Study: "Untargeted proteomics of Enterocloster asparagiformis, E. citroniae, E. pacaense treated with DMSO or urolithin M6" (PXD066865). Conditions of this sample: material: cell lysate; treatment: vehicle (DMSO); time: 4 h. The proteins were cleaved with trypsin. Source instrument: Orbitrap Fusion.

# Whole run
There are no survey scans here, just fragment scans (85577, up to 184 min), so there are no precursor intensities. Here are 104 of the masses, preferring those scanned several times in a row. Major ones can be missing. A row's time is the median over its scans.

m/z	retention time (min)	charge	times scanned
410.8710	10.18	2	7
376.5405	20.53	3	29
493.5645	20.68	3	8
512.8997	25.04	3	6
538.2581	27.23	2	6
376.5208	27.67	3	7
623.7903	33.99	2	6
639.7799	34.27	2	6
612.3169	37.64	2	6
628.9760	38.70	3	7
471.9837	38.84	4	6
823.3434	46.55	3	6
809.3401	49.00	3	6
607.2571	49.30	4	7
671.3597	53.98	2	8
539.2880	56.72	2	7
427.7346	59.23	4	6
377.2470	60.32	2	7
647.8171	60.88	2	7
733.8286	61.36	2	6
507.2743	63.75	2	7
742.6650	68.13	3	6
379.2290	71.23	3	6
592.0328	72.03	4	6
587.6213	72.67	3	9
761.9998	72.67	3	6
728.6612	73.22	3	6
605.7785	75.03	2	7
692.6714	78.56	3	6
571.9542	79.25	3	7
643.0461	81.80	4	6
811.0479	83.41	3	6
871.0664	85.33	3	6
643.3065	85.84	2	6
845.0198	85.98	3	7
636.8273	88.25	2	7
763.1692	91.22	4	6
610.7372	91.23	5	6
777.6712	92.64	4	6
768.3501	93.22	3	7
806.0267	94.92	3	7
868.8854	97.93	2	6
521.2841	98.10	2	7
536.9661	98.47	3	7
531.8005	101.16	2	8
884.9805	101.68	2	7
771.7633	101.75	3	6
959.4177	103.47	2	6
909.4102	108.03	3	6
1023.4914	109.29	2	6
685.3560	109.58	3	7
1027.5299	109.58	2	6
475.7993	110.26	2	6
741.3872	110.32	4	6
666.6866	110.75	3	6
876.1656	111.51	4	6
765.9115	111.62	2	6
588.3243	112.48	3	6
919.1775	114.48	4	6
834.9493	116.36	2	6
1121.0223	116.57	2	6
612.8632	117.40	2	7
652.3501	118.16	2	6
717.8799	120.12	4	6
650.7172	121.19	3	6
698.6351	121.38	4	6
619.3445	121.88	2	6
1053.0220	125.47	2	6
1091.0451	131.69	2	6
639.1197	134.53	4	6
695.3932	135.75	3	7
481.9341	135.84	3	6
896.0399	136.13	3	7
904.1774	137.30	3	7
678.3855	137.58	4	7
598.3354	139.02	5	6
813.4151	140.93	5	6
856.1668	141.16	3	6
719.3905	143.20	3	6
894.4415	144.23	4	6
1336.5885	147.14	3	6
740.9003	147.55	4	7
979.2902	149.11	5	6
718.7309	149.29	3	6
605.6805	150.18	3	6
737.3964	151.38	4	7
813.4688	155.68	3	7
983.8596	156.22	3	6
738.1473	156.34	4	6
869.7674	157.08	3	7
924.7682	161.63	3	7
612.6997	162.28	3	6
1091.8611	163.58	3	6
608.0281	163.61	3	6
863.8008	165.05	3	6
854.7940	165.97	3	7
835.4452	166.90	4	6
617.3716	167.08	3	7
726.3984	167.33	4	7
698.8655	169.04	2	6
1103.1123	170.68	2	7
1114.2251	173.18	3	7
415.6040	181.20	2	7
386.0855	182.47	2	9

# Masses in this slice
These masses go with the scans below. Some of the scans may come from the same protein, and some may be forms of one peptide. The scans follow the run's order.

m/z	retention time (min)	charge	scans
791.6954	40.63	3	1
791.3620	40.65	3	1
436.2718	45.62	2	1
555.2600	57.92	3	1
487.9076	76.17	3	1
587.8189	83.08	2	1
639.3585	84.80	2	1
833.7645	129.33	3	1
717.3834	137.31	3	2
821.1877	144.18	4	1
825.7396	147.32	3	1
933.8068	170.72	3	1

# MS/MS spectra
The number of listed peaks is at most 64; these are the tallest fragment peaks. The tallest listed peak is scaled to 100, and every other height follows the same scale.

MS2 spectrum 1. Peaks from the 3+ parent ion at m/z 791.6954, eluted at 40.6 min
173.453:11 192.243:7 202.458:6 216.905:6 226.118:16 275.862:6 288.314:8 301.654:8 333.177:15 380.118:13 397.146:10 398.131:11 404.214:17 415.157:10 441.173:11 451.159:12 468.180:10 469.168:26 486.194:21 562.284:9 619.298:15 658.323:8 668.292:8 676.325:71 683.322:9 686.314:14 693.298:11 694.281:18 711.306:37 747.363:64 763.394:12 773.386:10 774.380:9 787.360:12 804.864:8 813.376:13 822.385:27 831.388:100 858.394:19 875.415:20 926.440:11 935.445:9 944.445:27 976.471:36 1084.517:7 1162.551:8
Matched peaks: y(3) +GEK at 333.177 | y(4) +A at 404.214 | y(6) +SA at 562.284 | y(7) +G at 619.298 | y(8) +G at 676.325 | y(9) +A at 747.363 | y(10) +Q at 875.415 | y(11) +T at 976.471 | y(19)++ at 831.388 | b(5) at 415.157 | b(6) +A at 486.194 | b(8) +PQ at 711.306 | y(8)-H2O at 658.323 | y(10)-NH3 at 858.394 | y(19)-H2O++ at 822.385 | b(5)-H2O at 397.146 | b(5)-NH3 at 398.131 | b(6)-H2O at 468.180 | b(6)-NH3 at 469.168 | b(8)-H2O at 693.298 | b(8)-NH3 at 694.281 | internal PQ at 226.118
Best hit: AGGNDAPQPGSGTTGQTQAGGSAAGEK selected as M+1
Match confidence: highly likely
Source protein: ABC transporter substrate-binding protein (WMQ36_07965, A0ABV1D586, Enterocloster hominis)

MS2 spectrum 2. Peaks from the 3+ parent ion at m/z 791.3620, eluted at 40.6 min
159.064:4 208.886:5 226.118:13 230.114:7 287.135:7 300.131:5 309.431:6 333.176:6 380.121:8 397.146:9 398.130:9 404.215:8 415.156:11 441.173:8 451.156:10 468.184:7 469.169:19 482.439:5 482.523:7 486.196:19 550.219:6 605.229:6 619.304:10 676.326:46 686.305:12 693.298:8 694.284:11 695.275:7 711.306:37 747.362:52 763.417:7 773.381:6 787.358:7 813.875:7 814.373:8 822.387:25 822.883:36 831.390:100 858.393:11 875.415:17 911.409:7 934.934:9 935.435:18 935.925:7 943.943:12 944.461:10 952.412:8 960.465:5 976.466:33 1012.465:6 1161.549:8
Matched peaks: y(3) +GEK at 333.176 | y(4) +A at 404.215 | y(7) +GSA at 619.304 | y(8) +G at 676.326 | y(9) +A at 747.362 | y(10) +Q at 875.415 | y(11) +T at 976.466 | y(13) +GQ at 1161.549 | y(19)++ at 831.390 | y(21)++ +PQ at 943.943 | b(4) at 300.131 | b(5) +D at 415.156 | b(6) +A at 486.196 | b(8) +PQ at 711.306 | b(11) +PGS at 952.412 | y(10)-NH3 at 858.393 | y(19)-H2O++ at 822.387 | y(19)-NH3++ at 822.883 | y(21)-H2O++ at 934.934 | y(21)-NH3++ at 935.435 | b(5)-H2O at 397.146 | b(5)-NH3 at 398.130 | b(6)-H2O at 468.184 | b(6)-NH3 at 469.169 | b(8)-H2O at 693.298 | b(8)-NH3 at 694.284 | internal PQ at 226.118 | internal QT at 230.114 | internal TGQ at 287.135
Best hit: AGGNDAPQPGSGTTGQTQAGGSAAGEK
Match confidence: almost certain
Source protein: ABC transporter substrate-binding protein (WMQ36_07965, A0ABV1D586, Enterocloster hominis)

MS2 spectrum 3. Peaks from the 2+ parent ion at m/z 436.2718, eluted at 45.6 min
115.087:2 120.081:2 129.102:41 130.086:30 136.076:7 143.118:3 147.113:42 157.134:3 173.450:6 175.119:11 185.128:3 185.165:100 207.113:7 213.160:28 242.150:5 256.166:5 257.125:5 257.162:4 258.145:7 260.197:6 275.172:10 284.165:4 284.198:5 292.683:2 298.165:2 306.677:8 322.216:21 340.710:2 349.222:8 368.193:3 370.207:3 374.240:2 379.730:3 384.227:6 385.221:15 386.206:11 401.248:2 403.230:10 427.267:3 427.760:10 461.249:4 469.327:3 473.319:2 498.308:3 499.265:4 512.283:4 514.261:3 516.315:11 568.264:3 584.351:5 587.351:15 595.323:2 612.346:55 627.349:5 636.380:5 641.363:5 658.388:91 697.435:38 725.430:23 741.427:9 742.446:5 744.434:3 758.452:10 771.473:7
Matched peaks: y(1) +K at 147.113 | y(2) +I at 260.197 | y(3) +N at 374.240 | y(5)++ +RL at 322.216 | y(6) +D at 758.452 | y(6)++ at 379.730 | b(3) +IDR at 385.221 | b(4) +L at 498.308 | b(5) +N at 612.346 | b(5)++ at 306.677 | b(6) +I at 725.430 | y(1)-H2O at 129.102 | y(1)-NH3 at 130.086 | y(6)-NH3 at 741.427 | b(3)-NH3 at 368.193 | b(5)-NH3 at 595.323 | b(5)-NH3++ at 298.165 | a(5) at 584.351 | a(6) at 697.435 | parent-H2O++ at 427.267 | parent-NH3++ at 427.760 | internal DRLN at 499.265
Best hit: IDRLNIK
Match confidence: almost certain
Source protein: ABC transporter substrate-binding protein (WMQ36_07965, A0ABV1D586, Enterocloster hominis)
Likely also present: VIAAIQQK (2+), giving b(2) at 213.160 | y(2) at 275.172 | b(3) at 284.198 | y(3) at 403.230 | y(4) at 516.315 | y(5) at 587.351 | y(6) at 658.388 | y(7) at 771.473

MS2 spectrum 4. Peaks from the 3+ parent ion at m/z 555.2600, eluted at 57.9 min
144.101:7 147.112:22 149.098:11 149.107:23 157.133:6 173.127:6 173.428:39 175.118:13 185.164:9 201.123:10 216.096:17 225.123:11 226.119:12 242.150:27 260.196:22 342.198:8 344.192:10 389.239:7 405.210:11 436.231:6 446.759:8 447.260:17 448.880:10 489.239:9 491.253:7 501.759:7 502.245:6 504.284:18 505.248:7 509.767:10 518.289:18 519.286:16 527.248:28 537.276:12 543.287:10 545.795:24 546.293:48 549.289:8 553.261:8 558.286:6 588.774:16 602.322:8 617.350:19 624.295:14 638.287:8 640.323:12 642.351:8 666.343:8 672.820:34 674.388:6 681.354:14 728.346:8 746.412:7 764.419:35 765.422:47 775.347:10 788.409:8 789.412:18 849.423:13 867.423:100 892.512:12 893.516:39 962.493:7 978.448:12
Matched peaks: none
Best hit: no confident match
Some peaks fit a peptide that may have been co-isolated: TNKFVEELK (2+), giving y(1) at 147.112 | b(2) at 216.096 | y(2) at 260.196 | b(3) at 344.192 | y(3) at 389.239 | y(5) at 617.350 | y(6) at 764.419 | y(7) at 892.512

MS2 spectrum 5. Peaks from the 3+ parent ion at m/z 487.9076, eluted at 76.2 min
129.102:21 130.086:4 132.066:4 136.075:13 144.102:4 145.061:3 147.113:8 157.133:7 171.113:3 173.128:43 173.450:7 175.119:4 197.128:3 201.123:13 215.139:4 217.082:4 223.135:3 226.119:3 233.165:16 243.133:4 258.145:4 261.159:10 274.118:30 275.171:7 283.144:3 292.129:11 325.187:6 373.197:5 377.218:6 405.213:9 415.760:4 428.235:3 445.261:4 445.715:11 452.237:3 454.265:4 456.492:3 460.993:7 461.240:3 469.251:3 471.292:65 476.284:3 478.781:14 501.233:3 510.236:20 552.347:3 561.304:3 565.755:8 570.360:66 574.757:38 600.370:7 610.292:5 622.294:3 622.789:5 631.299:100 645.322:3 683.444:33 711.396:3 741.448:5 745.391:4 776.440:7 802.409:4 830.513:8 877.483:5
Matched peaks: y(1) +R at 175.119 | y(3) +RN at 445.261 | y(3)++ at 223.135 | y(7)++ at 445.715 | y(8)++ +E at 510.236 | y(9)++ +E at 574.757 | y(10)++ +L at 631.299 | b(2) +SL at 201.123 | y(3)-NH3 at 428.235 | y(8)-H2O++ at 501.233 | y(9)-H2O++ at 565.755 | y(10)-H2O++ at 622.294 | y(10)-NH3++ at 622.789 | a(2) at 173.128
Best hit: SLLEESGWDRNR
Match confidence: almost certain
Source protein: ABC transporter substrate-binding protein (WMQ36_07965, A0ABV1D586, Enterocloster hominis)

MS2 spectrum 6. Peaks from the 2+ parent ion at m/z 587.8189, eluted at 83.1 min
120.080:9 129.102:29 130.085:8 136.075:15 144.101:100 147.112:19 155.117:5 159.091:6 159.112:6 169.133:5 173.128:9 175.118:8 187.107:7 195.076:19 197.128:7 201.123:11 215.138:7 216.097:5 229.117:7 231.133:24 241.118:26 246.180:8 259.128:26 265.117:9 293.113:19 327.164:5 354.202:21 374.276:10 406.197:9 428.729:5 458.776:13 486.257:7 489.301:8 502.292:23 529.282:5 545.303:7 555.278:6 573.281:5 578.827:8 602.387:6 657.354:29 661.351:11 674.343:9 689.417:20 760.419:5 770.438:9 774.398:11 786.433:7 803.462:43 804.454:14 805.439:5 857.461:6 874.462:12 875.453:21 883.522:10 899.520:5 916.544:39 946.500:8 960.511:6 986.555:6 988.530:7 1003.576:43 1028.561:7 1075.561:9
Matched peaks: y(1) +K at 147.112 | y(7) at 774.398 | y(8) +T at 875.453 | y(9) +L at 988.530 | y(10) +S at 1075.561 | b(2) +VS at 187.107 | y(1)-H2O at 129.102 | y(1)-NH3 at 130.085 | y(9)-NH3++ at 486.257 | y(10)-H2O++ at 529.282 | a(2) at 159.112
Best hit: VSLTDDVGQLK
Match confidence: highly likely
Source protein: ABC transporter substrate-binding protein (WMQ36_07965, A0ABV1D586, Enterocloster hominis)

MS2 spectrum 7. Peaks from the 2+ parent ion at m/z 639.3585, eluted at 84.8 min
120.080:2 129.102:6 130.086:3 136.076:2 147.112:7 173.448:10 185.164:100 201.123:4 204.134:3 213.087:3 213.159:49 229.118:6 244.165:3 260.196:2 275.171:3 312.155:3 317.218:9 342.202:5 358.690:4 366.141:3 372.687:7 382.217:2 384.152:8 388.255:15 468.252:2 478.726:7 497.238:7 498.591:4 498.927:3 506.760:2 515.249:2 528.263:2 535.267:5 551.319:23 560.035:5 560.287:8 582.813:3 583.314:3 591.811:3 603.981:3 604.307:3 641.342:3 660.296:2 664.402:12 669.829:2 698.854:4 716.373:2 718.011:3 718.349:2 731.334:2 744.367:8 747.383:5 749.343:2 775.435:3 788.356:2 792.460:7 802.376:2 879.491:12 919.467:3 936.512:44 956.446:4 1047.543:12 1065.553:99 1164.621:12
Matched peaks: y(1) +K at 147.112 | y(2) +L at 260.196 | y(3) +G at 317.218 | y(4) +A at 388.255 | y(5) +Y at 551.319 | y(6) +L at 664.402 | y(7) +Q at 792.460 | y(8) +S at 879.491 | y(9) +G at 936.512 | y(10) +E at 1065.553 | y(11) +V at 1164.621 | y(11)++ at 582.813 | b(2) +IV at 213.159 | b(3) +E at 342.202 | y(1)-H2O at 129.102 | y(1)-NH3 at 130.086 | y(7)-NH3 at 775.435 | y(10)-H2O at 1047.543 | a(2) at 185.164 | internal VE-CO at 201.123 | internal VE at 229.118 | imm(Y) at 136.076 | y(11)++ iso1 at 583.314
Best hit: IVEGSQLYAGLK
Match confidence: almost certain
Source protein: ABC transporter substrate-binding protein (WMQ36_07965, A0ABV1D586, Enterocloster hominis)

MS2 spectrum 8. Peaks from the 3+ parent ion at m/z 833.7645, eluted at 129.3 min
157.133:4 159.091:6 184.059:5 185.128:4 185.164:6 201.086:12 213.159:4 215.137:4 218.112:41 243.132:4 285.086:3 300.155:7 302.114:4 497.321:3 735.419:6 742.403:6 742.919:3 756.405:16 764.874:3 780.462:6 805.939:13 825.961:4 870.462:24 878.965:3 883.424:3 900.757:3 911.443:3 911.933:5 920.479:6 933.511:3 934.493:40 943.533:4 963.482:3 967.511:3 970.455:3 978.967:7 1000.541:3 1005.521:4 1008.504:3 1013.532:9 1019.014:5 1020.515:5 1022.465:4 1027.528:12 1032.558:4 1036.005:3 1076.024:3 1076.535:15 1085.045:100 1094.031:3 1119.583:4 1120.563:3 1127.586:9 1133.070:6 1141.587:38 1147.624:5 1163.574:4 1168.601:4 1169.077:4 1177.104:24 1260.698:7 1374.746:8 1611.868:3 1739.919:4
Matched peaks: y(2) +AQ at 218.112 | b(2) +LV at 213.159 | b(5) +GAR at 497.321 | b(8) +PSV at 780.462 | b(9) +Y at 943.533 | b(10) +G at 1000.541 | b(11) +F at 1147.624 | b(12) +L at 1260.698 | b(13) +N at 1374.746 | b(14)++ +H at 756.405 | b(15)++ +V at 805.939 | b(16) +E at 1739.919 | b(16)++ at 870.462 | b(17)++ +Q at 934.493 | b(18)++ +W at 1027.528 | b(19)++ +D at 1085.045 | b(20)++ +I at 1141.587 | b(21)++ +A at 1177.104 | y(2)-NH3 at 201.086 | y(8)-H2O at 970.455 | b(18)-NH3++ at 1019.014 | b(19)-H2O++ at 1076.024 | b(19)-NH3++ at 1076.535 | b(20)-NH3++ at 1133.070 | b(21)-NH3++ at 1168.601 | a(2) at 185.164 | internal IA-CO at 157.133 | internal IA at 185.128 | internal DIA at 300.155 | internal WD at 302.114 | imm(W) at 159.091
Best hit: LVGARPSVYGFLNHVEQWDIAQ
Match confidence: almost certain
Source protein: ABC transporter substrate-binding protein (WMQ36_07965, A0ABV1D586, Enterocloster hominis)

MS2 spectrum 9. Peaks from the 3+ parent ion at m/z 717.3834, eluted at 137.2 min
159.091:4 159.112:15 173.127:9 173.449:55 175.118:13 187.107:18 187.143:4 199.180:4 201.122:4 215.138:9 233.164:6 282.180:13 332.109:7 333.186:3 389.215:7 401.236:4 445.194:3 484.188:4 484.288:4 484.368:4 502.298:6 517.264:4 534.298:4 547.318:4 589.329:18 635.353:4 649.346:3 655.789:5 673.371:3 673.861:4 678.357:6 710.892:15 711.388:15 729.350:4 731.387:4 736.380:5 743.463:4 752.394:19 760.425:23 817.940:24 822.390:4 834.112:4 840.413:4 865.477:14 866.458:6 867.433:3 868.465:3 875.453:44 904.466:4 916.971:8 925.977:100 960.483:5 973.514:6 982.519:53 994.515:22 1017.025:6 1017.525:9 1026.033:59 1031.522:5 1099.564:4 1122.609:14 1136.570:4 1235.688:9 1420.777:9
Matched peaks: y(1) +R at 175.118 | y(3) +VD at 389.215 | y(4) +I at 502.298 | y(5) +S at 589.329 | y(6) +Y at 752.394 | y(7) +L at 865.477 | y(8) +E at 994.515 | y(9) +K at 1122.609 | y(10) +L at 1235.688 | y(12) +GQ at 1420.777 | y(12)++ at 710.892 | y(13)++ +V at 760.425 | y(14)++ +D at 817.940 | y(15)++ +D at 875.453 | y(16)++ +T at 925.977 | y(17)++ +L at 982.519 | y(18)++ +S at 1026.033 | b(2) +VS at 187.107 | b(4) +LT at 401.236 | y(4)-H2O at 484.288 | y(11)-H2O++ at 673.371 | y(11)-NH3++ at 673.861 | y(15)-H2O++ at 866.458 | y(16)-H2O++ at 916.971 | y(17)-H2O++ at 973.514 | y(18)-H2O++ at 1017.025 | y(18)-NH3++ at 1017.525 | b(3)-H2O at 282.180 | a(2) at 159.112 | internal SL-CO at 173.127 | internal LT-CO at 187.143 | internal SL at 201.122 | internal LT at 215.138 | internal TDD at 332.109 | internal LTDD at 445.194 | y(12)++ iso1 at 711.388
Best hit: VSLTDDVGQLKELYSIVDR
Match confidence: almost certain
Source protein: ABC transporter substrate-binding protein (WMQ36_07965, A0ABV1D586, Enterocloster hominis)

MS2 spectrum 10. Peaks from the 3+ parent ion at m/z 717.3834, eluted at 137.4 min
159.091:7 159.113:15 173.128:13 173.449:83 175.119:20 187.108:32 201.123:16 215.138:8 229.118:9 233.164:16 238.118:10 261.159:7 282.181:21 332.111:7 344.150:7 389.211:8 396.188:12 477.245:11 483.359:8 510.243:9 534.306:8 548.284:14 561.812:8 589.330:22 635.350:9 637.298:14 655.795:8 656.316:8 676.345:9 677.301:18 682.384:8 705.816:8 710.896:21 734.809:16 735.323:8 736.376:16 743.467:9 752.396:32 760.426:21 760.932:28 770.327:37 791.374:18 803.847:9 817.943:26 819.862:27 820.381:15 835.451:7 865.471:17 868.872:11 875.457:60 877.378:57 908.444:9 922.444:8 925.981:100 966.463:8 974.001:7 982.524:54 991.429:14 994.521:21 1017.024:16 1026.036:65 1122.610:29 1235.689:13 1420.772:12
The same precursor as scan 9 and at about the same time. Recurring here: scan 9's y(12), y(12)++, y(13)++, y(14)++, y(15)++, y(16)++, y(17)++ and y(18)++.
Matched peaks: y(1) +R at 175.119 | y(3) +VD at 389.211 | y(5) +SI at 589.330 | y(6) +Y at 752.396 | y(7) +L at 865.471 | y(8) +E at 994.521 | y(9) +K at 1122.610 | y(9)++ at 561.812 | y(10) +L at 1235.689 | y(11)++ +Q at 682.384 | y(12) +G at 1420.772 | y(12)++ at 710.896 | y(13)++ +V at 760.426 | y(14)++ +D at 817.943 | y(15)++ +D at 875.457 | y(16)++ +T at 925.981 | y(17)++ +L at 982.524 | y(18)++ +S at 1026.036 | b(2) +VS at 187.108 | y(17)-NH3++ at 974.001 | y(18)-H2O++ at 1017.024 | b(3)-H2O at 282.181 | a(2) at 159.113 | internal SL-CO at 173.128 | internal SL at 201.123 | internal LT at 215.138 | internal TDD at 332.111 | y(13)++ iso1 at 760.932
Best hit: VSLTDDVGQLKELYSIVDR
Match confidence: almost certain
Source protein: ABC transporter substrate-binding protein (WMQ36_07965, A0ABV1D586, Enterocloster hominis)

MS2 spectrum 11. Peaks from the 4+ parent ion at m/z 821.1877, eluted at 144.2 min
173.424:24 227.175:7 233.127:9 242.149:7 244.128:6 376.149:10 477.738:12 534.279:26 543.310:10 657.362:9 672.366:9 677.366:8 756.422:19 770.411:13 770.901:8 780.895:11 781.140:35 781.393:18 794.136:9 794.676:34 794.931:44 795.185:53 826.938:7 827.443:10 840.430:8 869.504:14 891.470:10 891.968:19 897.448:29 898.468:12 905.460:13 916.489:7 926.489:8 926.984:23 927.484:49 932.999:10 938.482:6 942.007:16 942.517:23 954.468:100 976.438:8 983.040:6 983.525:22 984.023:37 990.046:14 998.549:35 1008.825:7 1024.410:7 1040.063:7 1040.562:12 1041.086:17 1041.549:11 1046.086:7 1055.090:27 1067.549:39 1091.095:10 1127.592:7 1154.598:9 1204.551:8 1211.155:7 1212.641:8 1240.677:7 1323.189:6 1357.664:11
Matched peaks: none
Best hit: unknown

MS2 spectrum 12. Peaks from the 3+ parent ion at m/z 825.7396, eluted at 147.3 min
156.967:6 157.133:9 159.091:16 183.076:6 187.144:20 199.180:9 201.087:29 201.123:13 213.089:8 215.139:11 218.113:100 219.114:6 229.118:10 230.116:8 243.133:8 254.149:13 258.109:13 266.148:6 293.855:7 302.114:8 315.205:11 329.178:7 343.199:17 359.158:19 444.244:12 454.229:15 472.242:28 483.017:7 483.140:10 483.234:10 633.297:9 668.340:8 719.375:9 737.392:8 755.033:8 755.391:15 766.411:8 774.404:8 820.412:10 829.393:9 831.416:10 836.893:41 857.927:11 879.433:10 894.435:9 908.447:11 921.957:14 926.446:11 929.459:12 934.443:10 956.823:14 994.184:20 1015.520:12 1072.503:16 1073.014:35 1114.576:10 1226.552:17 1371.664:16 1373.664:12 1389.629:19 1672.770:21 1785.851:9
Matched peaks: y(2) +AQ at 218.113 | b(2) +LT at 215.139 | b(4) +GA at 343.199 | b(5) +E at 472.242 | b(8) +PSV at 755.391 | b(16)++ at 857.927 | b(17)++ +Q at 921.957 | b(19)++ +WD at 1072.503 | y(2)-NH3 at 201.087 | b(3)-H2O at 254.149 | b(5)-H2O at 454.229 | b(8)-H2O at 737.392 | a(2) at 187.144 | a(4) at 315.205 | a(5) at 444.244 | internal TGA at 230.116 | internal GAE at 258.109 | internal TGAE at 359.158 | imm(W) at 159.091 | y(2) iso1 at 219.114 | b(19)++ iso1 at 1073.014
Best hit: LTGAEPSVYGFLNHVEQWDIAQ selected as M+1
Match confidence: highly likely
Source protein: a variant or close relative of ABC transporter substrate-binding protein (WMQ36_07965, A0ABV1D586, Enterocloster hominis)

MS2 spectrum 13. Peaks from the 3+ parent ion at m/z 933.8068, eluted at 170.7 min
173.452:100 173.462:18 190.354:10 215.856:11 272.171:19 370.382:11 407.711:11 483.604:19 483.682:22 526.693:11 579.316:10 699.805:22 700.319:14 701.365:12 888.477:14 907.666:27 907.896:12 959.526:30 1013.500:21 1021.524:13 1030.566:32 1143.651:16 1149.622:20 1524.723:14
Matched peaks: y(8) at 888.477 | y(9) +A at 959.526 | y(10) +A at 1030.566 | y(11) +I at 1143.651
Best hit: FSINSDDSTFVNAASVIAAQWASVGIK selected as M+1
Match confidence: about even
Source protein: ABC transporter substrate-binding protein (WMQ36_07965, A0ABV1D586, Enterocloster hominis), if the peptide is right

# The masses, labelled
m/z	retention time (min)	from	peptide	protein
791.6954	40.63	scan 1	AGGNDAPQPGSGTTGQTQAGGSAAGEK selected as M+1	ABC transporter substrate-binding protein (A0ABV1D586)
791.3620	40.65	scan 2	AGGNDAPQPGSGTTGQTQAGGSAAGEK	ABC transporter substrate-binding protein (A0ABV1D586)
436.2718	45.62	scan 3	IDRLNIK	ABC transporter substrate-binding protein (A0ABV1D586)
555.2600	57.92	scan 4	unassigned	-
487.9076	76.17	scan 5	SLLEESGWDRNR	ABC transporter substrate-binding protein (A0ABV1D586)
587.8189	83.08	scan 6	VSLTDDVGQLK	ABC transporter substrate-binding protein (A0ABV1D586)
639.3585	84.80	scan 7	IVEGSQLYAGLK	ABC transporter substrate-binding protein (A0ABV1D586)
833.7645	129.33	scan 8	LVGARPSVYGFLNHVEQWDIAQ	ABC transporter substrate-binding protein (A0ABV1D586)
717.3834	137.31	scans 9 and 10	VSLTDDVGQLKELYSIVDR	ABC transporter substrate-binding protein (A0ABV1D586)
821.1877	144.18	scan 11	unassigned	-
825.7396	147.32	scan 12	LTGAEPSVYGFLNHVEQWDIAQ selected as M+1	a variant or close relative of ABC transporter substrate-binding protein (A0ABV1D586)
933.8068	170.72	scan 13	FSINSDDSTFVNAASVIAAQWASVGIK selected as M+1 (uncertain)	ABC transporter substrate-binding protein (A0ABV1D586), if the peptide is right

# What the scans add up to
- Scans 1, 2, 3, 5, 6, 7, 8, 9, 10 and 12: 8 peptides of ABC transporter substrate-binding protein (WMQ36_07965, A0ABV1D586, Enterocloster hominis) or of its close relatives. Scan 13 may belong here too.